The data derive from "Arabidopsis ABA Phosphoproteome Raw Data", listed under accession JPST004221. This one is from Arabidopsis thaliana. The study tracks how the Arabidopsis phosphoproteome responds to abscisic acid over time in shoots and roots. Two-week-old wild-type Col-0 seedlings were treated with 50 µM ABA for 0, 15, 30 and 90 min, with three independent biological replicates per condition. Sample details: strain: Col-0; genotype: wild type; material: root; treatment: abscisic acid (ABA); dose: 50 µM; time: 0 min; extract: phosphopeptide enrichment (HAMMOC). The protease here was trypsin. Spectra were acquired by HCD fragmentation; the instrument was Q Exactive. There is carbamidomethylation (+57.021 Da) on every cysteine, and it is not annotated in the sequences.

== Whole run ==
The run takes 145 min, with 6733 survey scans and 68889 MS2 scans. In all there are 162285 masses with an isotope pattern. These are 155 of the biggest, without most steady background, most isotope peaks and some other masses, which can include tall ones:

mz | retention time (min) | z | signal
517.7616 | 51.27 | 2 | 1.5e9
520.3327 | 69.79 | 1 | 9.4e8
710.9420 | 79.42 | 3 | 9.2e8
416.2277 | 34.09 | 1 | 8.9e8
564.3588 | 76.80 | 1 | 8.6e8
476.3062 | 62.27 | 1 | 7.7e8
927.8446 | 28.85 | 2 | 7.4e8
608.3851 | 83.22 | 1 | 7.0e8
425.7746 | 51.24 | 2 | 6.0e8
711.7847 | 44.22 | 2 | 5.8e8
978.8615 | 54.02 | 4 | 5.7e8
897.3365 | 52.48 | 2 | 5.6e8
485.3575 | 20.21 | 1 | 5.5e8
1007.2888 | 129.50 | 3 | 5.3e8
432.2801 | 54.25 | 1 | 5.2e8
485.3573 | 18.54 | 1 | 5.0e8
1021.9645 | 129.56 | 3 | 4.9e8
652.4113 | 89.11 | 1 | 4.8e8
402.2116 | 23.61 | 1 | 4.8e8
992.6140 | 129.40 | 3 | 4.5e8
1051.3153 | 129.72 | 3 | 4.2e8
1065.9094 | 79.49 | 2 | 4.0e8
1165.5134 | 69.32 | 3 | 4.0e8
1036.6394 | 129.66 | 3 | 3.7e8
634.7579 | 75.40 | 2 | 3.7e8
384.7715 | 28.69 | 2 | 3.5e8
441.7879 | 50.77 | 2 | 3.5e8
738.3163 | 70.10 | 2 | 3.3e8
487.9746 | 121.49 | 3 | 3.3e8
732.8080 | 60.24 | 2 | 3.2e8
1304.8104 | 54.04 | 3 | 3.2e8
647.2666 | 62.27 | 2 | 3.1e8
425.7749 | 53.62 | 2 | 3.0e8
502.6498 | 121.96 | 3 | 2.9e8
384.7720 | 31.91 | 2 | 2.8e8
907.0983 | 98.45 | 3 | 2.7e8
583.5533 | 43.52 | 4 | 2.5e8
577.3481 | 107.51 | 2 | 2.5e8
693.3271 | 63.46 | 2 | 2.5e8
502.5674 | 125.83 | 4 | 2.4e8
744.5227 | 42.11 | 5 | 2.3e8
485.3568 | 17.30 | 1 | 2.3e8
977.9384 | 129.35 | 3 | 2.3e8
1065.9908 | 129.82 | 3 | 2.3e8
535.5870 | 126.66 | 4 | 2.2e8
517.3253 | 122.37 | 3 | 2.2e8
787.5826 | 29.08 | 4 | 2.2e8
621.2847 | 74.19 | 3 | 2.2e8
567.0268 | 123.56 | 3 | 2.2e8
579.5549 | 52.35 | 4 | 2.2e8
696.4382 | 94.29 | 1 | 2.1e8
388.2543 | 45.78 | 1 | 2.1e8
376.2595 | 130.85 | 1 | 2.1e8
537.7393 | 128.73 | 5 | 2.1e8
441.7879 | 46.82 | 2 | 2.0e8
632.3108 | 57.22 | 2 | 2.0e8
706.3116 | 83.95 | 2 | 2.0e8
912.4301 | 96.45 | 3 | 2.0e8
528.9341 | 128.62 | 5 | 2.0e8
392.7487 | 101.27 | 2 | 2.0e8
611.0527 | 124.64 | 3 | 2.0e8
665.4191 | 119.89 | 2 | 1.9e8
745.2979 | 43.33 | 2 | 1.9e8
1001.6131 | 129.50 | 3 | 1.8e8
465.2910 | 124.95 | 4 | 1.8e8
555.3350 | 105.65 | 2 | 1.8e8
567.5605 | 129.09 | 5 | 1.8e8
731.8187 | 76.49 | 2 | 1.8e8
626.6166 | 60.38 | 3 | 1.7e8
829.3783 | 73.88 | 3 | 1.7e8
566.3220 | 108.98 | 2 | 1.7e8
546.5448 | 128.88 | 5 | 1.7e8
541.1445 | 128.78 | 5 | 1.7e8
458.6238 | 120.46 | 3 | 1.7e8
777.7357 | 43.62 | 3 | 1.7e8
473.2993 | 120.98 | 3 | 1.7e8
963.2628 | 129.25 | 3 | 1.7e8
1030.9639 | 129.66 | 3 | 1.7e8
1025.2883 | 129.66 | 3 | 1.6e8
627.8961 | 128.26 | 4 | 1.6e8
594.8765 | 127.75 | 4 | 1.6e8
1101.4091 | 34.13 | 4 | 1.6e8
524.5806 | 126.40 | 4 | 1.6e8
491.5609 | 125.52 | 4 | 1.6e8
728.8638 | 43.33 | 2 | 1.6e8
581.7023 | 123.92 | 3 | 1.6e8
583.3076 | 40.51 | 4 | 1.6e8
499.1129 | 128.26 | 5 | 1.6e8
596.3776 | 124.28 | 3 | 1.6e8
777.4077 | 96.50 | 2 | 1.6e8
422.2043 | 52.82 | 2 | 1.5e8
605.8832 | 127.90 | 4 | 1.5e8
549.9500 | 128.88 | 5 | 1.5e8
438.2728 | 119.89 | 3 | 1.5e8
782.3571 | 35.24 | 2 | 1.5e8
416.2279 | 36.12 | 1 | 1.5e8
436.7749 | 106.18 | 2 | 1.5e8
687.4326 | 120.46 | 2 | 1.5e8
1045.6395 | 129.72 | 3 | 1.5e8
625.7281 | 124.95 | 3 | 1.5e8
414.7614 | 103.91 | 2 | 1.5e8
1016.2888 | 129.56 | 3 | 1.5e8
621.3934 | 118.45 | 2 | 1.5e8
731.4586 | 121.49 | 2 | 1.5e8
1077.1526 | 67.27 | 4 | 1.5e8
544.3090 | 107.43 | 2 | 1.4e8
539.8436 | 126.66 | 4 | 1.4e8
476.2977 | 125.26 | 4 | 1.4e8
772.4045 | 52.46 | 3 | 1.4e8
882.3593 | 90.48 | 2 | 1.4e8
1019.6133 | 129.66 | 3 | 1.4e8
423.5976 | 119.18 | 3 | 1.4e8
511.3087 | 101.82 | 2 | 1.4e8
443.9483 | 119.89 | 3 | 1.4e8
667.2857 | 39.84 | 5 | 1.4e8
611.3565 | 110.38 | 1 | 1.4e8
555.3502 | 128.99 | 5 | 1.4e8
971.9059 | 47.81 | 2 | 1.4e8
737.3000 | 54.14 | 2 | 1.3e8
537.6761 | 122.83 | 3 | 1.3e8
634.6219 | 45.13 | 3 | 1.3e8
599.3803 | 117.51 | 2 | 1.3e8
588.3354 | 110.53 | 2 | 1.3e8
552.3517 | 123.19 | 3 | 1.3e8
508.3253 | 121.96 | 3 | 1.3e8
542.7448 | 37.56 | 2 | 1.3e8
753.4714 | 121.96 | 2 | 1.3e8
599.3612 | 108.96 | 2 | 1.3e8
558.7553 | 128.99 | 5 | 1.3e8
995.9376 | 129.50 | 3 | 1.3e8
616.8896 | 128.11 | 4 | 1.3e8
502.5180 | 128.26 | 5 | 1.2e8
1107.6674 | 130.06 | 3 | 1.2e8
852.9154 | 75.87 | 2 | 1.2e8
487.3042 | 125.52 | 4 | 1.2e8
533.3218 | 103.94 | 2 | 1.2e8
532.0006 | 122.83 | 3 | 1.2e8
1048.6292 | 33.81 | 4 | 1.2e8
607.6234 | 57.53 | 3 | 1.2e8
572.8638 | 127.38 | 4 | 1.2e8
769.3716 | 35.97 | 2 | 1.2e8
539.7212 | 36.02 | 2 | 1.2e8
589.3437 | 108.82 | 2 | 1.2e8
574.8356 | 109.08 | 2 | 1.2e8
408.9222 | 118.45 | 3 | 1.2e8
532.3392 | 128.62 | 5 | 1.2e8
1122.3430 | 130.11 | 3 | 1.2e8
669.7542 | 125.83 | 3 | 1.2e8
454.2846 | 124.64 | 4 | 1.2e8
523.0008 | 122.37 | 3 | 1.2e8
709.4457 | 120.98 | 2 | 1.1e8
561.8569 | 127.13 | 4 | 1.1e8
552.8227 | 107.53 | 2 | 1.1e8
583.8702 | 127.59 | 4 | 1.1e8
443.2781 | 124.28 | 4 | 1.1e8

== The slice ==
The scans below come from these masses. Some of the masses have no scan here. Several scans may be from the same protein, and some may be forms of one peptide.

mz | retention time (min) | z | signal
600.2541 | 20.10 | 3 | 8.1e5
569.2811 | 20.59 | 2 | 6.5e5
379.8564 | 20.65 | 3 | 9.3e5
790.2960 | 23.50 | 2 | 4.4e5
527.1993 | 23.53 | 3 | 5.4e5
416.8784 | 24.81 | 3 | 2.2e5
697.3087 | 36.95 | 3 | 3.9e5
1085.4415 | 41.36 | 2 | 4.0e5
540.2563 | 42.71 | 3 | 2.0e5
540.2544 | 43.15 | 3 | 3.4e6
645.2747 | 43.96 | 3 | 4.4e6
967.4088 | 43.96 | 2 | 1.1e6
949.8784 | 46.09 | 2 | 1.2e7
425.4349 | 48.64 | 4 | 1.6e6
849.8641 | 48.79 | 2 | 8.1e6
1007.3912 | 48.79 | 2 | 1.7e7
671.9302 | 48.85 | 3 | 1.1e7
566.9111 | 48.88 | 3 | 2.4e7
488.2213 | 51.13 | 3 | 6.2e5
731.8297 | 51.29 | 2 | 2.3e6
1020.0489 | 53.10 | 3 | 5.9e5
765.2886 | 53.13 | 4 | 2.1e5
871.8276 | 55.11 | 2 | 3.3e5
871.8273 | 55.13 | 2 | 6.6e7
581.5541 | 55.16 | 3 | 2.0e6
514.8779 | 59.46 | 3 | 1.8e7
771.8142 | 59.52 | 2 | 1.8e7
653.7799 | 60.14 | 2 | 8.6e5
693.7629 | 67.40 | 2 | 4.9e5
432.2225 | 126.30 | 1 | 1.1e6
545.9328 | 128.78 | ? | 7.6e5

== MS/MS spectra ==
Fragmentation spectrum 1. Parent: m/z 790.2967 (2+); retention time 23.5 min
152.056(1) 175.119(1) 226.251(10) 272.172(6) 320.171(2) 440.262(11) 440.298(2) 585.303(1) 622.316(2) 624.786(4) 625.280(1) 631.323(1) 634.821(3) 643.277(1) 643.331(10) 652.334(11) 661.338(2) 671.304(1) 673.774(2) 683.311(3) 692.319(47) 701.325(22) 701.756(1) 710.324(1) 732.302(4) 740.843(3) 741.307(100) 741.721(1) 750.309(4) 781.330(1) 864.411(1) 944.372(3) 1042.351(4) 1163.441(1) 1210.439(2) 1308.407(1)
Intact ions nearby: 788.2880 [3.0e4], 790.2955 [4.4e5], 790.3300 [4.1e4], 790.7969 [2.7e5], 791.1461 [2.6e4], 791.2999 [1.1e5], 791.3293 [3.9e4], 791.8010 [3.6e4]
Sequence: YRS[+79.9663]RS[+79.9663]YS[+79.9663]PAPR
Certainty: about even, 45%
Other contenders: YRS[+79.9663]RSY[+79.9663]S[+79.9663]PAPR (less likely, 15%); YRSRS[+79.9663]Y[+79.9663]S[+79.9663]PAPR (less likely, 5%)
Positional isomers that this scan does not fully resolve.
Protein: Serine/arginine-rich SC35-like splicing factor SCL30 (SCL30, Q8L3X8), if the peptide is right
Peak identities under the best match:
175.12	y1
272.17	y2
320.17	b2
440.26	y4
643.28	b4
741.31	p-H3PO4(2+)
1042.35	b7-H3PO4
1210.44	b9-H3PO4
1308.41	b9

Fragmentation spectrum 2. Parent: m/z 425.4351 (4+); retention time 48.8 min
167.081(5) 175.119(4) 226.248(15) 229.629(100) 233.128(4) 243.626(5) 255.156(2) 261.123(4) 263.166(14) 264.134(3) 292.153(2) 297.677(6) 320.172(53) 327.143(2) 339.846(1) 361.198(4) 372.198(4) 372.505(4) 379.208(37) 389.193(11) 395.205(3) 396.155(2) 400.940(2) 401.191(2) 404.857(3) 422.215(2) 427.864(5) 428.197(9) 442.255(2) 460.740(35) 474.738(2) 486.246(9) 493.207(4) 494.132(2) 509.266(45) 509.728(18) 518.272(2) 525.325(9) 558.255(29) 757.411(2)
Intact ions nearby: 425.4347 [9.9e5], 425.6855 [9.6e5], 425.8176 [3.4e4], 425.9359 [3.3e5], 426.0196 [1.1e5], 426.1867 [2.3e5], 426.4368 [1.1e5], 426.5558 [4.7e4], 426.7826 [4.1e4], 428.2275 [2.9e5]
Sequence: RYS[+79.9663]PPYYS[+79.9663]PPRR
Certainty: almost certain, 99%
Protein: Serine/arginine-rich SC35-like splicing factor SCL30 (SCL30, Q8L3X8)
Peak identities:
175.12	y1
233.13	int. PY-CO
243.63	b4-H3PO4(2+)
261.12	int. PY
263.17	y4(2+)
292.15	b5-H3PO4(2+)
297.68	y5-H3PO4(2+)
320.17	b2
372.51	y8(3+)
379.21	y6-H3PO4(2+)
389.19	b3-H3PO4
400.94	p-H3PO4(4+)
401.19	p-H3PO4(4+) iso1
404.86	y9(3+)
428.20	y6(2+)
460.74	y7-H3PO4(2+)
486.25	b4-H3PO4
494.13	int. YYS[+79.9663]
509.27	y8-H3PO4(2+)
509.73	y7(2+)
525.33	y4
558.26	y8(2+)
757.41	y6-H3PO4

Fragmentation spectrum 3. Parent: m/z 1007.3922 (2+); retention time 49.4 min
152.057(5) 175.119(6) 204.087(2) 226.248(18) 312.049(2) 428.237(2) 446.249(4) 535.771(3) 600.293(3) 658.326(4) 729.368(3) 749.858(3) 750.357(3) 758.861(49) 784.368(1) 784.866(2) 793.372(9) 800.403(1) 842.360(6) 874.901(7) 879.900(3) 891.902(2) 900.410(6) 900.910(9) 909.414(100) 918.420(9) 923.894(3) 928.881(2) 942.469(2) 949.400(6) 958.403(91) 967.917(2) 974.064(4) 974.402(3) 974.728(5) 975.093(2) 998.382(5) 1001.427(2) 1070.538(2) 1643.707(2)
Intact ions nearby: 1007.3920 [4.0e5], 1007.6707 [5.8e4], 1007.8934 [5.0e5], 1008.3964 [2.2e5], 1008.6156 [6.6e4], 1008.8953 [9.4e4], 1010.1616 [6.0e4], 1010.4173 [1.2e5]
Sequence: S[+79.9663]YS[+79.9663]PGYEGAAAAAPDRDR
Certainty: almost certain, 98%
Protein: Serine/arginine-rich SC35-like splicing factor SCL30 (SCL30, Q8L3X8)
Peak identities:
175.12	y1
428.24	y3-H2O
446.25	y3
535.77	y11(2+)
600.29	y12(2+)
658.33	y5
729.37	y6
749.86	y15-H2O(2+)
750.36	y15-H2O(2+) iso1
758.86	y15(2+)
793.37	y16-H3PO4(2+)
800.40	y7
842.36	y16(2+)
874.90	y17-H3PO4(2+)
923.89	y17(2+)
942.47	y9
958.40	p-H3PO4(2+)
998.38	p-H2O(2+)
1070.54	y11

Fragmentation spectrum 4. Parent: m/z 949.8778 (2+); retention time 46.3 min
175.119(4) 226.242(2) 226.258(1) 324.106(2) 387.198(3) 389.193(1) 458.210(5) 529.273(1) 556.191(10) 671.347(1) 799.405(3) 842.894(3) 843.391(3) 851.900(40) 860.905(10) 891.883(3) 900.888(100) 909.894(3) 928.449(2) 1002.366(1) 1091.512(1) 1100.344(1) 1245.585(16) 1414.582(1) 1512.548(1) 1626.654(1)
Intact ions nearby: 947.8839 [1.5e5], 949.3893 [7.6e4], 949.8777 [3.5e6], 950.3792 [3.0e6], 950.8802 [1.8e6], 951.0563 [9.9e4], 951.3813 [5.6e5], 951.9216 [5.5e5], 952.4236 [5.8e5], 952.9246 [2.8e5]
Sequence: RS[+79.9663]YS[+79.9663]PGYEGAAAAAPDR
Certainty: almost certain, 99%
Protein: Serine/arginine-rich SC35-like splicing factor SCL30 (SCL30, Q8L3X8)
Peak identities:
175.12	y1
324.11	b2
387.20	y3
389.19	b3-H3PO4
529.27	y5
556.19	b4-H3PO4
671.35	y7
799.41	y9
900.89	p-H3PO4(2+)
928.45	y10
1002.37	b8-H3PO4
1091.51	y11
1100.34	b8
1245.59	y13
1414.58	b14-H3PO4
1512.55	b14
1626.65	b16-H3PO4

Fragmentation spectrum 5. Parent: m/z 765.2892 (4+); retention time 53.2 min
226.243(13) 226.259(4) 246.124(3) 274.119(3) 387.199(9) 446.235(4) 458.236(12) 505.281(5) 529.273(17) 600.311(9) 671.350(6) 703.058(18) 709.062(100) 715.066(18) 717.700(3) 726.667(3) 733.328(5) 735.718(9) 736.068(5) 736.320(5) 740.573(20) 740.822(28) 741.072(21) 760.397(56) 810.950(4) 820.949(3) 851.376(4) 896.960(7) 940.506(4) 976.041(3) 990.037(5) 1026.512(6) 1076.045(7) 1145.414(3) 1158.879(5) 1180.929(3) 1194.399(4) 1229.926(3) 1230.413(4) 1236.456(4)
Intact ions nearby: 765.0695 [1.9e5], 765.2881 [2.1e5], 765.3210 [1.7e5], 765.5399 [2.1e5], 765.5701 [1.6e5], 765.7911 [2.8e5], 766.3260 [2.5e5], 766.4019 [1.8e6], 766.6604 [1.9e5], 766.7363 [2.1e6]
Sequence: GEEDENYS[+79.9663]RRS[+79.9663]YS[+79.9663]PGYEGAAAAAPDR
Certainty: less likely, 20%
Other contenders: GEEDENYSRRS[+79.9663]Y[+79.9663]S[+79.9663]PGYEGAAAAAPDR (less likely, 5%); GEEDENYS[+79.9663]RRSY[+79.9663]S[+79.9663]PGYEGAAAAAPDR (less likely, 5%); GEEDENYSRRS[+79.9663]YS[+79.9663]PGY[+79.9663]EGAAAAAPDR (less likely, 5%)
Positional isomers that this scan does not fully resolve.
Protein: Serine/arginine-rich SC35-like splicing factor SCL30 (SCL30, Q8L3X8), if the peptide is right
Peak identities under the best match:
387.20	y3
458.24	y4
529.27	y5
600.31	y6
671.35	y7
1145.41	b19-H3PO4(2+)
1158.88	b18(2+)
1180.93	b20-H3PO4(2+)
1194.40	b19(2+)
1229.93	b20(2+)

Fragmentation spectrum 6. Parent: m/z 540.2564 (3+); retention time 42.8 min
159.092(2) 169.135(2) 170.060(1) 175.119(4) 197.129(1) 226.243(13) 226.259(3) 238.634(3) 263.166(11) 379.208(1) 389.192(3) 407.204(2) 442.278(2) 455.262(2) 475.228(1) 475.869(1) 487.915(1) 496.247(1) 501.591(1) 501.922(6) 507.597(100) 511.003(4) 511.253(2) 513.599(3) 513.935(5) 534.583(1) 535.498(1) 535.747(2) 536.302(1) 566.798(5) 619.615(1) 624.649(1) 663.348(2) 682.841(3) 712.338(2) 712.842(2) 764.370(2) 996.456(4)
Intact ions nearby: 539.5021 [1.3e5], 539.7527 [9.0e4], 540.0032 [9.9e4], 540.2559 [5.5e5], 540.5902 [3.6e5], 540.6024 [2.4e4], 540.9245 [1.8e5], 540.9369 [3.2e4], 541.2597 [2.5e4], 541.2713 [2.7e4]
Sequence: RYSPPYYS[+79.9663]PPRR
Certainty: highly likely, 90%
Protein: Serine/arginine-rich SC35-like splicing factor SCL30 (SCL30, Q8L3X8)
Peak identities:
175.12	y1
263.17	y4(2+)
379.21	a3
389.19	b3-H2O
407.20	b3
507.60	p-H3PO4(3+)
534.58	p-NH3(3+)
682.84	y11-H3PO4(2+)
764.37	b6
996.46	b8-H3PO4

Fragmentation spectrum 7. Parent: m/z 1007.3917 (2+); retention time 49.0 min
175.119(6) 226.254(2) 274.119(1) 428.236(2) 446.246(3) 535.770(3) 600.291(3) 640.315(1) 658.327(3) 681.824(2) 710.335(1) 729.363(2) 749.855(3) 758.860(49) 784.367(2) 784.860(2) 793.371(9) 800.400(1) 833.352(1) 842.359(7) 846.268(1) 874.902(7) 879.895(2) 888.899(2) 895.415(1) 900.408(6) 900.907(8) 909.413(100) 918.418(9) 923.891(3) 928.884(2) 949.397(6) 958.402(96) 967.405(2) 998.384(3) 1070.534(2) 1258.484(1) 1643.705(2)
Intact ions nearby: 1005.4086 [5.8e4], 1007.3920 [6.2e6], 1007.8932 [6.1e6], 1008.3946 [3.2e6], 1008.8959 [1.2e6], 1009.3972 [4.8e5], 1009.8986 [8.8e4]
Same precursor as scan 3 and at about the same time. Shared peaks include that scan's y6, y7, y11, y11(2+), y12(2+), y15(2+), y16(2+) and y17(2+).
Sequence: S[+79.9663]YS[+79.9663]PGYEGAAAAAPDRDR
Certainty: almost certain, 98%
Protein: Serine/arginine-rich SC35-like splicing factor SCL30 (SCL30, Q8L3X8)
Peak identities:
175.12	y1
428.24	y3-H2O
446.25	y3
535.77	y11(2+)
600.29	y12(2+)
640.32	y5-H2O
658.33	y5
681.82	y13(2+)
710.34	y14(2+)
729.36	y6
749.86	y15-H2O(2+)
758.86	y15(2+)
793.37	y16-H3PO4(2+)
800.40	y7
833.35	y16-H2O(2+)
842.36	y16(2+)
846.27	b7-H3PO4
874.90	y17-H3PO4(2+)
923.89	y17(2+)
958.40	p-H3PO4(2+)
998.38	p-H2O(2+)
1070.53	y11
1258.48	b13-H3PO4

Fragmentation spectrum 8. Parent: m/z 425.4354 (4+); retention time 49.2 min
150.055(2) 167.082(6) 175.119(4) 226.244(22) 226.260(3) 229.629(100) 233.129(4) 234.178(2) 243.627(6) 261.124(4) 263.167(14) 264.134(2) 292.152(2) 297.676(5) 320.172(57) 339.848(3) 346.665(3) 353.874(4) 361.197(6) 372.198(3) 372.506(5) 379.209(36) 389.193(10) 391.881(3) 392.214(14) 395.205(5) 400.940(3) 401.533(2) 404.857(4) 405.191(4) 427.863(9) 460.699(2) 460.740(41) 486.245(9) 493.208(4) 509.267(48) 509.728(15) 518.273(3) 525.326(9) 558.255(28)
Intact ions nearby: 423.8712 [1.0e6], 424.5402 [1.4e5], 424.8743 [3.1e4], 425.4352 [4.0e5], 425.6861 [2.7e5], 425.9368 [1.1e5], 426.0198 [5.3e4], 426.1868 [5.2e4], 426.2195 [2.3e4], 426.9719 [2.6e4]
Same precursor as scan 2 and at about the same time. The peaks in common include scan 2's b2, y1, y4, y4(2+), y7(2+), y8(2+), y8(3+) and y9(3+).
Sequence: RYS[+79.9663]PPYYS[+79.9663]PPRR
Certainty: almost certain, 99%
Protein: Serine/arginine-rich SC35-like splicing factor SCL30 (SCL30, Q8L3X8)
Peak identities:
175.12	y1
233.13	int. PY-CO
243.63	b4-H3PO4(2+)
261.12	int. PY
263.17	y4(2+)
292.15	b5-H3PO4(2+)
297.68	y5-H3PO4(2+)
320.17	b2
346.67	y5(2+)
372.51	y8(3+)
379.21	y6-H3PO4(2+)
389.19	b3-H3PO4
400.94	p-H3PO4(4+)
404.86	y9(3+)
405.19	y9(3+) iso1
460.74	y7-H3PO4(2+)
486.25	b4-H3PO4
509.27	y8-H3PO4(2+)
509.73	y7(2+)
525.33	y4
558.26	y8(2+)

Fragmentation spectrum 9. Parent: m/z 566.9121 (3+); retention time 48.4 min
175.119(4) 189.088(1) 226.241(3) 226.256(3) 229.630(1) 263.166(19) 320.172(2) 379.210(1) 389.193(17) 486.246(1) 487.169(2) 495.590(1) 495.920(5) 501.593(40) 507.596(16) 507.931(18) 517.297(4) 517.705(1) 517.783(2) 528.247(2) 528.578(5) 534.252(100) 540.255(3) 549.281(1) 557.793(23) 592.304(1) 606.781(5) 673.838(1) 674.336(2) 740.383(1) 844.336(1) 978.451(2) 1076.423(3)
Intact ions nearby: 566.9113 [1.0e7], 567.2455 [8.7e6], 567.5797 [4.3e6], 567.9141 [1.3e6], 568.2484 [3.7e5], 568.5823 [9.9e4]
The same neutral mass as scan 8, in a different charge state. The peaks in common include scan 8's b2, y1 and y4(2+).
Sequence: RYS[+79.9663]PPYYS[+79.9663]PPRR
Certainty: almost certain, 99%
Protein: Serine/arginine-rich SC35-like splicing factor SCL30 (SCL30, Q8L3X8)
Peak identities:
175.12	y1
263.17	y4(2+)
320.17	b2
379.21	y6-H3PO4(2+)
389.19	b3-H3PO4
486.25	b4-H3PO4
487.17	b3
534.25	p-H3PO4(3+)
557.79	y9-H3PO4(2+)
606.78	y9(2+)
844.34	b6
1076.42	b8-H3PO4

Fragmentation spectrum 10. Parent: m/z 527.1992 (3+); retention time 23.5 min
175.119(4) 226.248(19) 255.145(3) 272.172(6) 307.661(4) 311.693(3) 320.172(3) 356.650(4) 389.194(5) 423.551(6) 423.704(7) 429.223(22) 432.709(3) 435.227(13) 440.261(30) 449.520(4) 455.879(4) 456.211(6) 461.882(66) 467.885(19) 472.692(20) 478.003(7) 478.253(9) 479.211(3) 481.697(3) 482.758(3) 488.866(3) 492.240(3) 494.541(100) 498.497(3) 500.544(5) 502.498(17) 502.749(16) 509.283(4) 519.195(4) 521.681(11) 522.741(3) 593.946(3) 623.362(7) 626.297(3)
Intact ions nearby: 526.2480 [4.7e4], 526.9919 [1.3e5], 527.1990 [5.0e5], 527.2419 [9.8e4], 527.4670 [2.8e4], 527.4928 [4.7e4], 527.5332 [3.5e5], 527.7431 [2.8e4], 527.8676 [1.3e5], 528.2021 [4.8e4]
Sequence: YRS[+79.9663]RS[+79.9663]YS[+79.9663]PAPR
Certainty: more likely than not, 75%
Other contenders: YRS[+79.9663]RS[+79.9663]Y[+79.9663]SPAPR (less likely, 15%); YRS[+79.9663]RSY[+79.9663]S[+79.9663]PAPR (less likely, 5%)
Positional isomers that this scan does not fully resolve.
Protein: Serine/arginine-rich SC35-like splicing factor SCL30 (SCL30, Q8L3X8)
Peak identities under the best match:
175.12	y1
255.15	y2-NH3
272.17	y2
320.17	b2
356.65	b5-H3PO4(2+)
389.19	b3-H3PO4
440.26	y4
494.54	p-H3PO4(3+)
509.28	y5-H3PO4
521.68	b7-H3PO4(2+)

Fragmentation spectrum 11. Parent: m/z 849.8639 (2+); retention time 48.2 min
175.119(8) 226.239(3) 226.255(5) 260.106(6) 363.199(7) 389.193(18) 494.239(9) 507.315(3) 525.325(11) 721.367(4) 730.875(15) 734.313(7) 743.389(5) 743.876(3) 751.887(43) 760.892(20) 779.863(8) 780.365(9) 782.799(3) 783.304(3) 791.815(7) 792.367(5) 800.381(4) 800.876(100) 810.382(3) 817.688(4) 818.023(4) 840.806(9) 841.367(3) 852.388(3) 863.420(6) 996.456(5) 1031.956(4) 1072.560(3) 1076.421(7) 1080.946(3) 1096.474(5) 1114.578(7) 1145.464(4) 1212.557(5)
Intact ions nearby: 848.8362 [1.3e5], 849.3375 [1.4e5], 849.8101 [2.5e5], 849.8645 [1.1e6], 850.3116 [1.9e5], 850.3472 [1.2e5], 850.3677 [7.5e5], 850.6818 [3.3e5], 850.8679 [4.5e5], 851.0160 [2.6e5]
Sequence: RYS[+79.9663]PPYYS[+79.9663]PPRR
Certainty: highly likely, 90%
Protein: Serine/arginine-rich SC35-like splicing factor SCL30 (SCL30, Q8L3X8)
Peak identities:
175.12	y1
389.19	b3-H3PO4
507.32	y4-H2O
525.33	y4
800.88	p-H3PO4(2+)
1076.42	b8-H3PO4
1114.58	y9-H3PO4
1212.56	y9

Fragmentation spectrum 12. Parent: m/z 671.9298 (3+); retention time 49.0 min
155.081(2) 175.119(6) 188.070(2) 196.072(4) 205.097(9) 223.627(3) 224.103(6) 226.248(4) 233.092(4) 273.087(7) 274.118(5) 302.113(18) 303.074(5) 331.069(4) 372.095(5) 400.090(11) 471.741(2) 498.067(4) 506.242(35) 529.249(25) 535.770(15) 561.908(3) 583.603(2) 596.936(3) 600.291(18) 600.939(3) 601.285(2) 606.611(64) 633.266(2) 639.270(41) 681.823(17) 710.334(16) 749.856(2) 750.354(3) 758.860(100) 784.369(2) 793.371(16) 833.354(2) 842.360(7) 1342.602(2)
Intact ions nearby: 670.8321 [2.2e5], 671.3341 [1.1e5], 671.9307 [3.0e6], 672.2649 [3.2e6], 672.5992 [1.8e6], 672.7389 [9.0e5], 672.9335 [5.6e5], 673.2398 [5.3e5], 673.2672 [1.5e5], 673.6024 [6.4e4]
The same neutral mass as scan 7, in a different charge state and at about the same time. Shared peaks include scan 7's y1, y11(2+), y12(2+), y13(2+), y14(2+), y15(2+) and y16(2+).
Sequence: S[+79.9663]YS[+79.9663]PGYEGAAAAAPDRDR
Certainty: highly likely, 95%
Protein: Serine/arginine-rich SC35-like splicing factor SCL30 (SCL30, Q8L3X8)
Peak identities:
155.08	int. PG
175.12	y1
223.63	y3(2+)
233.09	b2-H3PO4
303.07	a2
331.07	b2
400.09	b3-H3PO4
471.74	y9(2+)
498.07	b3
506.24	y15(3+)
535.77	y11(2+)
561.91	y16(3+)
600.29	y12(2+)
639.27	p-H3PO4(3+)
681.82	y13(2+)
710.33	y14(2+)
749.86	y15-H2O(2+)
750.35	y15-H2O(2+) iso1
758.86	y15(2+)
793.37	y16-H3PO4(2+)
833.35	y16-H2O(2+)
842.36	y16(2+)

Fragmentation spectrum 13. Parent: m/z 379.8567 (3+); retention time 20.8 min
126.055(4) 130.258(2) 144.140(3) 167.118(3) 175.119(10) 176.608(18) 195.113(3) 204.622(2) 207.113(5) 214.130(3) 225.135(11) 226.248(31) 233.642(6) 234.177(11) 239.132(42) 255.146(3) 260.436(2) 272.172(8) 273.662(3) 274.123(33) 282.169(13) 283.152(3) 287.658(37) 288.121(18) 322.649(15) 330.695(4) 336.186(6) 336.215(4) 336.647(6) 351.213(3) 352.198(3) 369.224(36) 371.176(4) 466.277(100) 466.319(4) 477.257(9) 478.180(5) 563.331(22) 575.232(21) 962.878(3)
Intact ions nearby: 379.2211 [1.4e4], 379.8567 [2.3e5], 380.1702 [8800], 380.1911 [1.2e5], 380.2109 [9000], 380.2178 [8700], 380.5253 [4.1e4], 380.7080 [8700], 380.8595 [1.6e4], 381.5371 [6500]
Sequence: GRS[+79.9663]PPPPPPR
Certainty: almost certain, 99%
Protein: Serine/arginine-rich SC35-like splicing factor SCL30 (SCL30, Q8L3X8)
Peak identities:
167.12	int. PP-CO
175.12	y1
195.11	int. PP
214.13	b2
233.64	y4(2+)
239.13	b5-H3PO4(2+)
255.15	y2-NH3
272.17	y2
282.17	y5(2+)
283.15	b3-H3PO4
287.66	b6-H3PO4(2+)
288.12	b5(2+)
330.70	y6(2+)
336.19	b7-H3PO4(2+)
336.65	b6(2+)
351.21	y3-H2O
352.20	y3-NH3
369.22	y3
466.28	y4
477.26	b5-H3PO4
478.18	b4
563.33	y5
575.23	b5

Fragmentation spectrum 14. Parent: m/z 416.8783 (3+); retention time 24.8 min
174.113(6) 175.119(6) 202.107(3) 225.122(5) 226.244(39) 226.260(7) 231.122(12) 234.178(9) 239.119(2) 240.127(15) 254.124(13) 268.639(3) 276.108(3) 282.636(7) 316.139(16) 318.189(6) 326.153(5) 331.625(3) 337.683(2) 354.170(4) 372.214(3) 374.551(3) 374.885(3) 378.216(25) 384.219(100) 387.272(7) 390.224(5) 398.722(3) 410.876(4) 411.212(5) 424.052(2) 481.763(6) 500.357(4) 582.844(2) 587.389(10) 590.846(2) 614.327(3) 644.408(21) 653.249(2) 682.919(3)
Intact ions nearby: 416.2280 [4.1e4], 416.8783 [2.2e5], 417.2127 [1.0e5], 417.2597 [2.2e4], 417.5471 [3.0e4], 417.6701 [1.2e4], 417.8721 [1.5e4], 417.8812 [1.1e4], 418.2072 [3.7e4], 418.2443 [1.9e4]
Sequence: RGSS[+79.9663]HGSLLVR
Certainty: more likely than not, 65%
Other contenders: RGS[+79.9663]SHGSLLVR (less likely, 35%)
Positional isomers that this scan does not fully resolve.
Protein: Serine/arginine-rich SC35-like splicing factor SCL30 (SCL30, Q8L3X8)
Peak identities under the best match:
175.12	y1
254.12	b5-H3PO4(2+)
282.64	b6-H3PO4(2+)
326.15	b7-H3PO4(2+)
331.63	b6(2+)
384.22	p-H3PO4(3+)
387.27	y3
410.88	p-H2O(3+)
411.21	p-H2O(3+) iso1
500.36	y4
587.39	y5
644.41	y6

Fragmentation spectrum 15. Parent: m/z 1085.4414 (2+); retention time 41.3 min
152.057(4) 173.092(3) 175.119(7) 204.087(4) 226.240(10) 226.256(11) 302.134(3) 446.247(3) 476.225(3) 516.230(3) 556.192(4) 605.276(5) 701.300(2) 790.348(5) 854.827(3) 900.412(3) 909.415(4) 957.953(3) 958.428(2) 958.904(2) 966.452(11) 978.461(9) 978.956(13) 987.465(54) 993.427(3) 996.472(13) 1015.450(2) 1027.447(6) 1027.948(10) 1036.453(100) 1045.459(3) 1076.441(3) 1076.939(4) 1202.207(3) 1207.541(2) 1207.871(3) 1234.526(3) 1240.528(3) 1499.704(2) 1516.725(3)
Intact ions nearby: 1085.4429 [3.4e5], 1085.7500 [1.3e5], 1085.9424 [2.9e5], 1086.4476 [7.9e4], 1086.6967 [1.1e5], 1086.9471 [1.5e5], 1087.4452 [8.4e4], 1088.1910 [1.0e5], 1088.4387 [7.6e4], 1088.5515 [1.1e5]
Sequence: RS[+79.9663]YS[+79.9663]PGYEGAAAAAPDRDR
Certainty: about even, 50%
Other contenders: RSY[+79.9663]S[+79.9663]PGYEGAAAAAPDRDR (less likely, 5%)
Positional isomers that this scan does not fully resolve.
Protein: Serine/arginine-rich SC35-like splicing factor SCL30 (SCL30, Q8L3X8), if the peptide is right
Peak identities under the best match:
175.12	y1
446.25	y3
556.19	b4-H3PO4
996.47	y10-NH3
1036.45	p-H3PO4(2+)
1076.44	p-H2O(2+)
1076.94	p-NH3(2+)
1499.70	y15-NH3
1516.73	y15

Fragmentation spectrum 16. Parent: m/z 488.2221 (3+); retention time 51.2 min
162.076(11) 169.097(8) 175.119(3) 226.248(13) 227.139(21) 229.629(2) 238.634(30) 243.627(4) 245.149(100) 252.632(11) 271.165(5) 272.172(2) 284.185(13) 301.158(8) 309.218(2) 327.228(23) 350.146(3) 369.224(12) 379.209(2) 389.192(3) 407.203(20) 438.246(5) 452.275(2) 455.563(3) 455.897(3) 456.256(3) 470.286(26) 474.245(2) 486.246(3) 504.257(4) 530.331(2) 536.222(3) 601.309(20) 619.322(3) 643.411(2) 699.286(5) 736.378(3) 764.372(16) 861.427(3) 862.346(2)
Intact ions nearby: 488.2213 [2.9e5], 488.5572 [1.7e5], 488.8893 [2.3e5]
Relative to scan 6, the neutral mass is about 156.10 Da lighter. Shared peaks include scan 6's b3, b6 and y1.
Sequence: RYSPPYYS[+79.9663]PPR
Certainty: almost certain, 98%
Protein: Serine/arginine-rich SC35-like splicing factor SCL30 (SCL30, Q8L3X8)
Peak identities:
175.12	y1
243.63	b4-H2O(2+)
252.63	b4(2+)
272.17	y2
301.16	b5(2+)
350.15	y5(2+)
369.22	y3
379.21	a3
389.19	b3-H2O
407.20	b3
438.25	y4-H3PO4
455.56	p-H3PO4(3+)
455.90	p-H3PO4(3+) iso1
486.25	b4-H2O
504.26	b4
536.22	y4
601.31	b5
699.29	y5
736.38	a6
764.37	b6
861.43	y7-H3PO4
862.35	y6

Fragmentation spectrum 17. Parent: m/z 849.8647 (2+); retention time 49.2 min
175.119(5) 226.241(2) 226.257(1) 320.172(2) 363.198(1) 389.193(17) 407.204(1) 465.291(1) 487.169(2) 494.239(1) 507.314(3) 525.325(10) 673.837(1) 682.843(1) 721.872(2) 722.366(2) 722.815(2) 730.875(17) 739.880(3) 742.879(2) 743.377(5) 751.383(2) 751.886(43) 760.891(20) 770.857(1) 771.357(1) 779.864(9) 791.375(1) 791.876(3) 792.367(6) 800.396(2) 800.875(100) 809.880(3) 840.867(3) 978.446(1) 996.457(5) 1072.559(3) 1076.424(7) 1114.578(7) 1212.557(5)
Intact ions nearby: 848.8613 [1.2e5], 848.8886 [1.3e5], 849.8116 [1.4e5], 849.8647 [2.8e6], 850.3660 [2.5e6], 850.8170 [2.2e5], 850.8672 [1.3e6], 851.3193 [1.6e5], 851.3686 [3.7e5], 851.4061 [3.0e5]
The same neutral mass as scan 9, in a different charge state. Shared peaks include that scan's b2, b3 and y1.
Sequence: RYS[+79.9663]PPYYS[+79.9663]PPRR
Certainty: highly likely, 90%
Protein: Serine/arginine-rich SC35-like splicing factor SCL30 (SCL30, Q8L3X8)
Peak identities:
175.12	y1
320.17	b2
389.19	b3-H3PO4
487.17	b3
507.31	y4-H2O
525.33	y4
800.88	p-H3PO4(2+)
1076.42	b8-H3PO4
1114.58	y9-H3PO4
1212.56	y9

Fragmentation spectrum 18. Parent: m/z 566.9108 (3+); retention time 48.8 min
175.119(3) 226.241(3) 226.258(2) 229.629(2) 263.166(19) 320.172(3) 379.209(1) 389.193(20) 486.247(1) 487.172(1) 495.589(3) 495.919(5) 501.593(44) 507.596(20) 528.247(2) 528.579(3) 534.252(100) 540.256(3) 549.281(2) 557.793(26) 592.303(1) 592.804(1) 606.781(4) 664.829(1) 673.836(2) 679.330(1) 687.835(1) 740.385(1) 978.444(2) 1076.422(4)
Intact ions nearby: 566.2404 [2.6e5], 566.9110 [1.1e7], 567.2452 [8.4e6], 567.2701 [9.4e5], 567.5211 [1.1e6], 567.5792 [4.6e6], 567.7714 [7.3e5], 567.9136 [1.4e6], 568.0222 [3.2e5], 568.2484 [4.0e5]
Same neutral mass as scan 2, at another charge and at about the same time. Shared peaks include scan 2's b2, y1 and y4(2+).
Sequence: RYS[+79.9663]PPYYS[+79.9663]PPRR
Certainty: almost certain, 99%
Protein: Serine/arginine-rich SC35-like splicing factor SCL30 (SCL30, Q8L3X8)
Peak identities:
175.12	y1
263.17	y4(2+)
320.17	b2
379.21	y6-H3PO4(2+)
389.19	b3-H3PO4
486.25	b4-H3PO4
487.17	b3
534.25	p-H3PO4(3+)
557.79	y9-H3PO4(2+)
606.78	y9(2+)
1076.42	b8-H3PO4

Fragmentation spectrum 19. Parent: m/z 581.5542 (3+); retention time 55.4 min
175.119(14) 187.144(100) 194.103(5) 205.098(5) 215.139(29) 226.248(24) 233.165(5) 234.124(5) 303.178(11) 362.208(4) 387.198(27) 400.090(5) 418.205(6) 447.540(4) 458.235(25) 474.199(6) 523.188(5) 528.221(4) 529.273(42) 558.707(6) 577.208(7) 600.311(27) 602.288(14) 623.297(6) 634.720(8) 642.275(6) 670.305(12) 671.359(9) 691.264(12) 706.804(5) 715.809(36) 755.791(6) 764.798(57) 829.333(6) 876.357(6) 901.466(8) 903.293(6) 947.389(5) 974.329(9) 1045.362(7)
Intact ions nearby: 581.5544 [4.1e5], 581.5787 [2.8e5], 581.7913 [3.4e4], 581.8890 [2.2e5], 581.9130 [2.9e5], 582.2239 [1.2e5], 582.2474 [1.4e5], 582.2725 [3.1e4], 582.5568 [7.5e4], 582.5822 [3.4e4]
Against scan 4, this peptide measures about 156.10 Da lighter. The peaks in common include that scan's y1, y3 and y5.
Sequence: S[+79.9663]YS[+79.9663]PGYEGAAAAAPDR
Certainty: highly likely, 85%
Other contenders: SY[+79.9663]S[+79.9663]PGYEGAAAAAPDR (less likely, 5%)
Positional isomers that this scan does not fully resolve.
Protein: Serine/arginine-rich SC35-like splicing factor SCL30 (SCL30, Q8L3X8)
Peak identities under the best match:
175.12	y1
194.10	y3(2+)
387.20	y3
400.09	b3-H3PO4
458.24	y4
529.27	y5
600.31	y6
623.30	y13(2+)
706.80	y14(2+)
903.29	b8-H3PO4
974.33	b9-H3PO4
1045.36	b10-H3PO4

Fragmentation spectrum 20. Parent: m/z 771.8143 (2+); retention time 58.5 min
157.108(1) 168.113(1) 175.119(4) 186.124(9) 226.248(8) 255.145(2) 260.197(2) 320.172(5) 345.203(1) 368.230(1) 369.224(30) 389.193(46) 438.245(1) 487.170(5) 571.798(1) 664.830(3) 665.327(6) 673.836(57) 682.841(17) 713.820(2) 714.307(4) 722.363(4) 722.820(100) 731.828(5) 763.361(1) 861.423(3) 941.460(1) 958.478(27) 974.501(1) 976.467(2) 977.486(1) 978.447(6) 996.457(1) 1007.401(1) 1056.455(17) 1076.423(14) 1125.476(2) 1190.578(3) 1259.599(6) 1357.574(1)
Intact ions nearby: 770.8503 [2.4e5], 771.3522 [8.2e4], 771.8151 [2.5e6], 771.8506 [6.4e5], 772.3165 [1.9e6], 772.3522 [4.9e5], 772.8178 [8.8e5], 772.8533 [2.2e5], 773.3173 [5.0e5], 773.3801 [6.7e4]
Against scan 16, the neutral mass is about 79.97 Da heavier. The peaks in common include that scan's y1 and y3. Moved by the same mass: that scan's b3 to 487.17.
Sequence: RYS[+79.9663]PPYYS[+79.9663]PPR
Certainty: almost certain, 99%
Protein: Serine/arginine-rich SC35-like splicing factor SCL30 (SCL30, Q8L3X8)
Peak identities:
157.11	y1-H2O
175.12	y1
255.15	y2-NH3
320.17	b2
369.22	y3
389.19	b3-H3PO4
438.25	y4-H3PO4
487.17	b3
722.82	p-H3PO4(2+)
861.42	y7-H3PO4
958.48	y8-H3PO4
1007.40	b7
1056.46	y8
1076.42	b8-H3PO4
1125.48	y9-H3PO4

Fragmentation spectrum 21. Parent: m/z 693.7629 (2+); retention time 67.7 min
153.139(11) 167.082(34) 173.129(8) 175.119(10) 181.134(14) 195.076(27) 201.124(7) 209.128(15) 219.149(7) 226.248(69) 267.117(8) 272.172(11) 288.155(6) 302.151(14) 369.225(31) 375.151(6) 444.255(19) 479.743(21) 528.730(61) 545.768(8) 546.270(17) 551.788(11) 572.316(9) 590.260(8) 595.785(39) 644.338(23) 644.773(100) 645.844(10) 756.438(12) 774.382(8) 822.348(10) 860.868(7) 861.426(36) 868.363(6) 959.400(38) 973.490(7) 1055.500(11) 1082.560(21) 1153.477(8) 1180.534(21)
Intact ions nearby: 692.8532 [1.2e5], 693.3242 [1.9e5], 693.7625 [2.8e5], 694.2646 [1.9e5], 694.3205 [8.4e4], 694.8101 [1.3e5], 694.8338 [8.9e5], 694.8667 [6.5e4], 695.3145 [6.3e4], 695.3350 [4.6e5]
Relative to scan 16, the neutral mass is about 76.13 Da lighter. Shared peaks include that scan's y1, y2 and y3.
Sequence: YS[+79.9663]PPYYS[+79.9663]PPR
Certainty: almost certain, 99%
Protein: Serine/arginine-rich SC35-like splicing factor SCL30 (SCL30, Q8L3X8)
Peak identities:
175.12	y1
272.17	y2
369.23	y3
479.74	y8-H3PO4(2+)
528.73	y8(2+)
590.26	b5-H3PO4
644.77	p-H3PO4(2+)
861.43	y7-H3PO4
959.40	y7

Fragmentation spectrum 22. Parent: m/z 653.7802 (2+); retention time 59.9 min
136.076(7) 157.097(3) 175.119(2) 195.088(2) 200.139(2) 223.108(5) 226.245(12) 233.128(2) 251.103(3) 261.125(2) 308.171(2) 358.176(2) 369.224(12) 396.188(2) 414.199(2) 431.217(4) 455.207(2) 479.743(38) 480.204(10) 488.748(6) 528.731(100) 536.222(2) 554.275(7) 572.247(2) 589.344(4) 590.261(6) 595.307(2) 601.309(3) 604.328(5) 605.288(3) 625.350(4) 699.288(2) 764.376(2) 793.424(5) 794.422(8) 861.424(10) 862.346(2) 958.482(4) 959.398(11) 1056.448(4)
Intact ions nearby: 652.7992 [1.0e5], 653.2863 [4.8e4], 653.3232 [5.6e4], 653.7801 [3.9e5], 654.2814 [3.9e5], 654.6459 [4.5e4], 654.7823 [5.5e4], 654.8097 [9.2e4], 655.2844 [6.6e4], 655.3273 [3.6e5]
Against scan 21, this peptide measures about 79.97 Da lighter. Recurring here: scan 21's y1, y3, y7 and y8(2+).
Sequence: YSPPYYS[+79.9663]PPR
Certainty: almost certain, 99%
Protein: Serine/arginine-rich SC35-like splicing factor SCL30 (SCL30, Q8L3X8)
Peak identities:
136.08	imm. Y
175.12	y1
223.11	a2
233.13	int. PY-CO
251.10	b2
261.13	int. PY
358.18	int. PPY
369.22	y3
431.22	y7-H3PO4(2+)
479.74	y8-H3PO4(2+)
480.20	y7(2+)
528.73	y8(2+)
536.22	y4
572.25	y9(2+)
590.26	b5-H2O
601.31	y5-H3PO4
699.29	y5
764.38	y6-H3PO4
861.42	y7-H3PO4
862.35	y6
958.48	y8-H3PO4
959.40	y7
1056.45	y8

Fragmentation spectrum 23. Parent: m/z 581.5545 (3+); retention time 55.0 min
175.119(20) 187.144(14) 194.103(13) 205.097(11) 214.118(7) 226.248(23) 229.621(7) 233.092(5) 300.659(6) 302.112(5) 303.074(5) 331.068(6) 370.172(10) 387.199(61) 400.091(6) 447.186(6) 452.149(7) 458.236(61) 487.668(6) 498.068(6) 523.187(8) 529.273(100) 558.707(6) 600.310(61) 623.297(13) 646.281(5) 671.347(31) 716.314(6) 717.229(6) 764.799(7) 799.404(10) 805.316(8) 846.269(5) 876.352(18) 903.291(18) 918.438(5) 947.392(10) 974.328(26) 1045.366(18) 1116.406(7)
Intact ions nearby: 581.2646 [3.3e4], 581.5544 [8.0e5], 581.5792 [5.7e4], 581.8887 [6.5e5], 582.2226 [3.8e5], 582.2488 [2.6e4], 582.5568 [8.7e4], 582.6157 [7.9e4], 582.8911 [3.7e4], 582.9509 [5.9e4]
Same precursor as scan 19 and at about the same time. The peaks in common include scan 19's y1, y3, y3(2+), y4, y5, y6 and y13(2+).
Sequence: S[+79.9663]YS[+79.9663]PGYEGAAAAAPDR
Certainty: highly likely, 95%
Protein: Serine/arginine-rich SC35-like splicing factor SCL30 (SCL30, Q8L3X8)
Peak identities:
175.12	y1
194.10	y3(2+)
214.12	int. AAA
229.62	y4(2+)
233.09	b2-H3PO4
300.66	y6(2+)
303.07	a2
331.07	b2
370.17	y3-NH3
387.20	y3
400.09	b3-H3PO4
447.19	int. PGYE
458.24	y4
498.07	b3
529.27	y5
600.31	y6
623.30	y13(2+)
671.35	y7
717.23	b6-H3PO4
799.40	y9
846.27	b7-H3PO4
903.29	b8-H3PO4
974.33	b9-H3PO4
1045.37	b10-H3PO4
1116.41	b11-H3PO4

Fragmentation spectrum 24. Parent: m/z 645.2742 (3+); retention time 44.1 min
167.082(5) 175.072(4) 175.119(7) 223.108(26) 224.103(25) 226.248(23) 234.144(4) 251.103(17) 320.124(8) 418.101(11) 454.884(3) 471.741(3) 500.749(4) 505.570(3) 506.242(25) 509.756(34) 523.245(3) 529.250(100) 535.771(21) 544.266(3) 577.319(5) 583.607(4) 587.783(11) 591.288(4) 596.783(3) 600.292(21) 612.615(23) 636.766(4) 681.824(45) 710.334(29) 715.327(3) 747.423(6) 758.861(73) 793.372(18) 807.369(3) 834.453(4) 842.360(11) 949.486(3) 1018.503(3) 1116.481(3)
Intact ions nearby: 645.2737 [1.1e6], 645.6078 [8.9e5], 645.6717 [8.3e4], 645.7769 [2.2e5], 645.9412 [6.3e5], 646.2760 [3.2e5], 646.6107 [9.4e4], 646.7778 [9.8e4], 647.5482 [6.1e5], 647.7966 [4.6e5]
Against scan 12, this peptide measures about 79.97 Da lighter. Shared peaks include scan 12's y9(2+), y11(2+), y12(2+), y13(2+), y14(2+), y15(2+), y15(3+) and y16(2+). Shifted by that mass: scan 12's b2 to 251.10, b3 to 418.10.
Sequence: SYS[+79.9663]PGYEGAAAAAPDRDR
Certainty: highly likely, 90%
Protein: Serine/arginine-rich SC35-like splicing factor SCL30 (SCL30, Q8L3X8)
Peak identities:
175.12	y1
223.11	a2
251.10	b2
320.12	b3-H3PO4
418.10	b3
471.74	y9(2+)
506.24	y15(3+)
535.77	y11(2+)
591.29	y12-H2O(2+)
600.29	y12(2+)
612.62	p-H3PO4(3+)
681.82	y13(2+)
710.33	y14(2+)
758.86	y15(2+)
793.37	y16-H3PO4(2+)
842.36	y16(2+)

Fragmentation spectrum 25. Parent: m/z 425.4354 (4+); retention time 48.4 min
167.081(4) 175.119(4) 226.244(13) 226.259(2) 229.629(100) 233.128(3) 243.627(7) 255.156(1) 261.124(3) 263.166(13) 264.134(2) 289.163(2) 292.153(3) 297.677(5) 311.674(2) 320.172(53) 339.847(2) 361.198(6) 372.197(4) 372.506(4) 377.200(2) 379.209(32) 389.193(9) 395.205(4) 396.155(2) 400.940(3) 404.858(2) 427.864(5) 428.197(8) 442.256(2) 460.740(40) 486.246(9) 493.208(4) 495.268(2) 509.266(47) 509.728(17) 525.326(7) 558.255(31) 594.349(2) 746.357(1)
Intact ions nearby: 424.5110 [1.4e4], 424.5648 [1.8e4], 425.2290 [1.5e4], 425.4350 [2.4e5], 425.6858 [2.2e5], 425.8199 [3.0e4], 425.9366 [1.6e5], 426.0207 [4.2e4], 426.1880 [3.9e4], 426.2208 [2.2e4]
Same precursor as scan 8. Recurring here: scan 8's b2, y1, y4, y4(2+), y7(2+), y8(2+), y8(3+) and y9(3+).
Sequence: RYS[+79.9663]PPYYS[+79.9663]PPRR
Certainty: almost certain, 99%
Protein: Serine/arginine-rich SC35-like splicing factor SCL30 (SCL30, Q8L3X8)
Peak identities:
175.12	y1
233.13	int. PY-CO
243.63	b4-H3PO4(2+)
261.12	int. PY
263.17	y4(2+)
292.15	b5-H3PO4(2+)
297.68	y5-H3PO4(2+)
320.17	b2
372.51	y8(3+)
379.21	y6-H3PO4(2+)
389.19	b3-H3PO4
400.94	p-H3PO4(4+)
404.86	y9(3+)
428.20	y6(2+)
460.74	y7-H3PO4(2+)
486.25	b4-H3PO4
509.27	y8-H3PO4(2+)
509.73	y7(2+)
525.33	y4
558.26	y8(2+)
594.35	y5-H3PO4
746.36	b6-H3PO4

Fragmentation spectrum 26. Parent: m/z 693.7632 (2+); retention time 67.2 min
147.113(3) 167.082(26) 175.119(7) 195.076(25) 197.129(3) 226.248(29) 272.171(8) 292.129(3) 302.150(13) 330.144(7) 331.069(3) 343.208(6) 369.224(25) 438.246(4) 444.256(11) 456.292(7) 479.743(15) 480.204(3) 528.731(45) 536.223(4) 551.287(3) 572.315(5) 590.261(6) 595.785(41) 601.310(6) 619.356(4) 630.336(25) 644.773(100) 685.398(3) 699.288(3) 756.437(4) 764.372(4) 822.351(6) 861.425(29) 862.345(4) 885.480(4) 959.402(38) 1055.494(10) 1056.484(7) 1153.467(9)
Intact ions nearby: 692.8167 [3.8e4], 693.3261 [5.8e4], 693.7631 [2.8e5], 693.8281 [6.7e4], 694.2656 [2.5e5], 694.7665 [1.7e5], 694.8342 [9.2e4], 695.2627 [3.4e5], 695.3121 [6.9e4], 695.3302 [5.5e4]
The same precursor as scan 21 and at about the same time. The peaks in common include that scan's y1, y2, y3, y7 and y8(2+).
Sequence: YS[+79.9663]PPYYS[+79.9663]PPR
Certainty: almost certain, 99%
Protein: Serine/arginine-rich SC35-like splicing factor SCL30 (SCL30, Q8L3X8)
Peak identities:
175.12	y1
272.17	y2
330.14	b3-H3PO4
331.07	b2
369.22	y3
438.25	y4-H3PO4
479.74	y8-H3PO4(2+)
480.20	y7(2+)
528.73	y8(2+)
536.22	y4
590.26	b5-H3PO4
601.31	y5-H3PO4
644.77	p-H3PO4(2+)
699.29	y5
764.37	y6-H3PO4
861.43	y7-H3PO4
862.35	y6
959.40	y7

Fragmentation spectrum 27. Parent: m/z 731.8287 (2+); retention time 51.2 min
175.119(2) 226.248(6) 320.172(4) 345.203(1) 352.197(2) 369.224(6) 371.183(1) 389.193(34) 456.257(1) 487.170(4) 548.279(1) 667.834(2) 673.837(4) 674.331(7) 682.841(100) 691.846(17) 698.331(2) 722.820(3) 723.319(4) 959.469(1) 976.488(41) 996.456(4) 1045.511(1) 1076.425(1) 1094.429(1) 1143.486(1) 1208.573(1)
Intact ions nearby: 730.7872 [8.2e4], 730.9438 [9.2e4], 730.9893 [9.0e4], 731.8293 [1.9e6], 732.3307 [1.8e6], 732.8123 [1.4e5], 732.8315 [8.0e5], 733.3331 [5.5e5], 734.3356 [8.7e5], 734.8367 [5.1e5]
Compared with scan 20, this peptide measures about 79.97 Da lighter. Shared peaks include that scan's b2, b3, y1 and y3. Moved by the same mass: that scan's y8 to 976.49.
Sequence: RYS[+79.9663]PPYYSPPR
Certainty: almost certain, 99%
Protein: Serine/arginine-rich SC35-like splicing factor SCL30 (SCL30, Q8L3X8)
Peak identities:
175.12	y1
320.17	b2
352.20	y3-NH3
369.22	y3
389.19	b3-H3PO4
456.26	y4
487.17	b3
682.84	p-H3PO4(2+)
722.82	p-H2O(2+)
723.32	p-NH3(2+)
959.47	y8-NH3
976.49	y8
996.46	b8-H3PO4
1045.51	y9-H3PO4
1076.43	b8-H2O
1094.43	b8
1143.49	y9
1208.57	y10-H3PO4

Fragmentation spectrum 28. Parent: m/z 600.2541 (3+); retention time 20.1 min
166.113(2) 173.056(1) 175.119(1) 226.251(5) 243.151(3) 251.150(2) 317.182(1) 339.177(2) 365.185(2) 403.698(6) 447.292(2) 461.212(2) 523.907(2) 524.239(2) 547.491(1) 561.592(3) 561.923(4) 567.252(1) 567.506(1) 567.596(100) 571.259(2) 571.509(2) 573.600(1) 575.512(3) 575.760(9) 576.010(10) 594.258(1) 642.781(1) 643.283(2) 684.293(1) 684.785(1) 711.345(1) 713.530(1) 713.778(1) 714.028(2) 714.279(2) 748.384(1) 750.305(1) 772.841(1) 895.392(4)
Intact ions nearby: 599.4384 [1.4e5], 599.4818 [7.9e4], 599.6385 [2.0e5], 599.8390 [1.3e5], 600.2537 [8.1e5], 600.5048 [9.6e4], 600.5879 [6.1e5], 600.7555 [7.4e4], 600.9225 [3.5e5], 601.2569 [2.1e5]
Sequence: GGPPRGEEDENYS[+79.9663]RR
Certainty: more likely than not, 80%
Protein: Serine/arginine-rich SC35-like splicing factor SCL30 (SCL30, Q8L3X8), if the peptide is right
Peak identities:
166.11	y2(2+)
175.12	y1
339.18	y5-H3PO4(2+)
403.70	y6-H3PO4(2+)
461.21	y7-H3PO4(2+)
567.60	p-H3PO4(3+)
594.26	p-H2O(3+)
643.28	y4-H2O
684.29	int. PRGEED
895.39	b9

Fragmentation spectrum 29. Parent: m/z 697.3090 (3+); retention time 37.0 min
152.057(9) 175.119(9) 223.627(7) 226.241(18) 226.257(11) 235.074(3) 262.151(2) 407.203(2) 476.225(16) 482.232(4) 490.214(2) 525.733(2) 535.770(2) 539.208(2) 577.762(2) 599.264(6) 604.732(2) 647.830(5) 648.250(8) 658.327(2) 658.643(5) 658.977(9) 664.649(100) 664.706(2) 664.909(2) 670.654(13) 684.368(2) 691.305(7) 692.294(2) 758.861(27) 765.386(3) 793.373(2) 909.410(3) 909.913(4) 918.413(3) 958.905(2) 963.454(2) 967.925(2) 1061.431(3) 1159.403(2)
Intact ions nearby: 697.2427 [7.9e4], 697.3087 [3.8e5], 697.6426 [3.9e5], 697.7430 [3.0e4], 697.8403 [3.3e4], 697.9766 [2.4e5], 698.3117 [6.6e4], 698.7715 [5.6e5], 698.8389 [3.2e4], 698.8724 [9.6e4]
Against scan 3, the neutral mass is about 76.14 Da heavier. The peaks in common include that scan's y1, y5, y11(2+) and y15(2+).
Sequence: RSYS[+79.9663]PGYEGAAAAAPDRDR
Certainty: almost certain, 98%
Protein: Serine/arginine-rich SC35-like splicing factor SCL30 (SCL30, Q8L3X8)
Peak identities:
175.12	y1
223.63	y3(2+)
407.20	b3
476.23	b4-H3PO4
490.21	b9-H3PO4(2+)
525.73	b10-H3PO4(2+)
535.77	y11(2+)
539.21	b9(2+)
658.33	y5
664.65	p-H3PO4(3+)
691.31	p-H2O(3+)
758.86	y15(2+)
909.41	b18-H3PO4(2+)
909.91	b18-H3PO4(2+) iso1
918.41	y18-H3PO4(2+)

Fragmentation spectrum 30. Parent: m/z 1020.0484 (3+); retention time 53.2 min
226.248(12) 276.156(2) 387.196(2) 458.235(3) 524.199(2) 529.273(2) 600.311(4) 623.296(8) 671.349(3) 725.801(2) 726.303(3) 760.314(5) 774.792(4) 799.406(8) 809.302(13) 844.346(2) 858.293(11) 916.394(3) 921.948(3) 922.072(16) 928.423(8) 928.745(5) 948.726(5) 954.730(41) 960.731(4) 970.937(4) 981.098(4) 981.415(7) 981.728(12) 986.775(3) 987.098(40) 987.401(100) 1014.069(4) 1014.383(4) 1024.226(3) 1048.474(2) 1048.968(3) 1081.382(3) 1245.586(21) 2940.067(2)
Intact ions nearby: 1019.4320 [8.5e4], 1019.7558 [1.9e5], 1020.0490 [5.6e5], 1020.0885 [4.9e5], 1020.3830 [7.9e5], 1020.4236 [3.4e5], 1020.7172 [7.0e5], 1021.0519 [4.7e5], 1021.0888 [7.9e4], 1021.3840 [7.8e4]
Sequence: GEEDENYS[+79.9663]RRS[+79.9663]YS[+79.9663]PGYEGAAAAAPDR
Certainty: about even, 45%
Other contenders: GEEDENY[+79.9663]S[+79.9663]RRSYS[+79.9663]PGYEGAAAAAPDR (less likely, 15%); GEEDENY[+79.9663]SRRS[+79.9663]YS[+79.9663]PGYEGAAAAAPDR (less likely, 15%); GEEDENYS[+79.9663]RRSY[+79.9663]S[+79.9663]PGYEGAAAAAPDR (less likely, 5%)
Positional isomers that this scan does not fully resolve.
Protein: Serine/arginine-rich SC35-like splicing factor SCL30 (SCL30, Q8L3X8), if the peptide is right
Peak identities under the best match:
387.20	y3
458.24	y4
529.27	y5
600.31	y6
623.30	y13(2+)
671.35	y7
774.79	b12-H3PO4(2+)
799.41	y9
858.29	b13-H3PO4(2+)
1081.38	b17-H3PO4(2+)
1245.59	y13

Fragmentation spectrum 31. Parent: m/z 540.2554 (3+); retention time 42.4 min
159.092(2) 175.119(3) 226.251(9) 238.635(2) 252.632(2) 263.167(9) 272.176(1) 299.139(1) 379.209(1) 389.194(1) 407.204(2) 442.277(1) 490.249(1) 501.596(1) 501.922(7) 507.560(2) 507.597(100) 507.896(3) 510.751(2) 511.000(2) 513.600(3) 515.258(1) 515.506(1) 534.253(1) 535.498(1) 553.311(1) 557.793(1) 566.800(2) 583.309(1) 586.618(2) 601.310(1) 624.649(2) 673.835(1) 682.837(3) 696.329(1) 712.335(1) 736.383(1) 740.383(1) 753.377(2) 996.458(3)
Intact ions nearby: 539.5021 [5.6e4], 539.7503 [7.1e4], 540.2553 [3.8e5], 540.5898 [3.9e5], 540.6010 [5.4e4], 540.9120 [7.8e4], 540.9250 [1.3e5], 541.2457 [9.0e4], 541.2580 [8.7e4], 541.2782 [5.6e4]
The same precursor as scan 6 and at about the same time. The peaks in common include that scan's b3, y1 and y4(2+).
Sequence: RYSPPYYS[+79.9663]PPRR
Certainty: almost certain, 99%
Protein: Serine/arginine-rich SC35-like splicing factor SCL30 (SCL30, Q8L3X8)
Peak identities:
175.12	y1
252.63	b4(2+)
263.17	y4(2+)
379.21	a3
389.19	b3-H2O
407.20	b3
507.60	p-H3PO4(3+)
534.25	p-H2O(3+)
557.79	y9-H3PO4(2+)
601.31	b5
673.84	b11-H3PO4(2+)
682.84	y11-H3PO4(2+)
996.46	b8-H3PO4

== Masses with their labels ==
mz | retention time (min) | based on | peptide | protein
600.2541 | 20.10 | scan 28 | GGPPRGEEDENYS[+79.9663]RR (uncertain) | SCL30, if the peptide is right
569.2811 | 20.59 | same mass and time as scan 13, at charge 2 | GRS[+79.9663]PPPPPPR | SCL30
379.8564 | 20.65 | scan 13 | GRS[+79.9663]PPPPPPR | SCL30
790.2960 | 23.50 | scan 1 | YRS[+79.9663]RS[+79.9663]YS[+79.9663]PAPR (only a guess) | SCL30, if the peptide is right
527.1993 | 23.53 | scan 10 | YRS[+79.9663]RS[+79.9663]YS[+79.9663]PAPR (site uncertain) | SCL30
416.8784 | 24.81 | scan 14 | RGSS[+79.9663]HGSLLVR (site uncertain) | SCL30
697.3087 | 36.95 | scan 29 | RSYS[+79.9663]PGYEGAAAAAPDRDR | SCL30
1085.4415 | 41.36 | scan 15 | RS[+79.9663]YS[+79.9663]PGYEGAAAAAPDRDR (only a guess) | SCL30, if the peptide is right
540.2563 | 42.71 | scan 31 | RYSPPYYS[+79.9663]PPRR | SCL30
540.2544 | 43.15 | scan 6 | RYSPPYYS[+79.9663]PPRR | SCL30
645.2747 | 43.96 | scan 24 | SYS[+79.9663]PGYEGAAAAAPDRDR | SCL30
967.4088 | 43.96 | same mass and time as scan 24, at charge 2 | SYS[+79.9663]PGYEGAAAAAPDRDR | SCL30
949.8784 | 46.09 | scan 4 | RS[+79.9663]YS[+79.9663]PGYEGAAAAAPDR | SCL30
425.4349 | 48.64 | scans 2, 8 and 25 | RYS[+79.9663]PPYYS[+79.9663]PPRR | SCL30
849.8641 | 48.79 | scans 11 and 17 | RYS[+79.9663]PPYYS[+79.9663]PPRR | SCL30
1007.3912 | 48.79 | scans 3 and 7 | S[+79.9663]YS[+79.9663]PGYEGAAAAAPDRDR | SCL30
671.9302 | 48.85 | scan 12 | S[+79.9663]YS[+79.9663]PGYEGAAAAAPDRDR | SCL30
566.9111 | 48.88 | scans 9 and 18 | RYS[+79.9663]PPYYS[+79.9663]PPRR | SCL30
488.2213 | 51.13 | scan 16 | RYSPPYYS[+79.9663]PPR | SCL30
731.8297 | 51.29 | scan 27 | RYS[+79.9663]PPYYSPPR | SCL30
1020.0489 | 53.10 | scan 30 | GEEDENYS[+79.9663]RRS[+79.9663]YS[+79.9663]PGYEGAAAAAPDR (only a guess) | SCL30, if the peptide is right
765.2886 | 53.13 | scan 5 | GEEDENYS[+79.9663]RRS[+79.9663]YS[+79.9663]PGYEGAAAAAPDR (only a guess) | SCL30, if the peptide is right
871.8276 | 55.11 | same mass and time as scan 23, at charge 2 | S[+79.9663]YS[+79.9663]PGYEGAAAAAPDR | SCL30
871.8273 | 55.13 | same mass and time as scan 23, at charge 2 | S[+79.9663]YS[+79.9663]PGYEGAAAAAPDR | SCL30
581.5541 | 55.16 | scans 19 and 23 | S[+79.9663]YS[+79.9663]PGYEGAAAAAPDR | SCL30
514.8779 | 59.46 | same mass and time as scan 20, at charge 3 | RYS[+79.9663]PPYYS[+79.9663]PPR | SCL30
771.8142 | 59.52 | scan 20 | RYS[+79.9663]PPYYS[+79.9663]PPR | SCL30
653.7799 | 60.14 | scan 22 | YSPPYYS[+79.9663]PPR | SCL30
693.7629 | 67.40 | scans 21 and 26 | YS[+79.9663]PPYYS[+79.9663]PPR | SCL30
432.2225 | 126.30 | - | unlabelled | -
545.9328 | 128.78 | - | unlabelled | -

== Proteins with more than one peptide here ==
- Scans 2, 3, 4, 6, 7, 8, 9, 10, 11, 12, 13, 14, 16, 17, 18, 19, 20, 21, 22, 23, 24, 25, 26, 27, 29 and 31: 10 peptides of Serine/arginine-rich SC35-like splicing factor SCL30 (SCL30, Q8L3X8). These scans cover residues 3-14, 20-29, 42-52, 176-186 and 203-221 of its 262 residues. Scans 1, 5, 15, 28 and 30 may belong here too.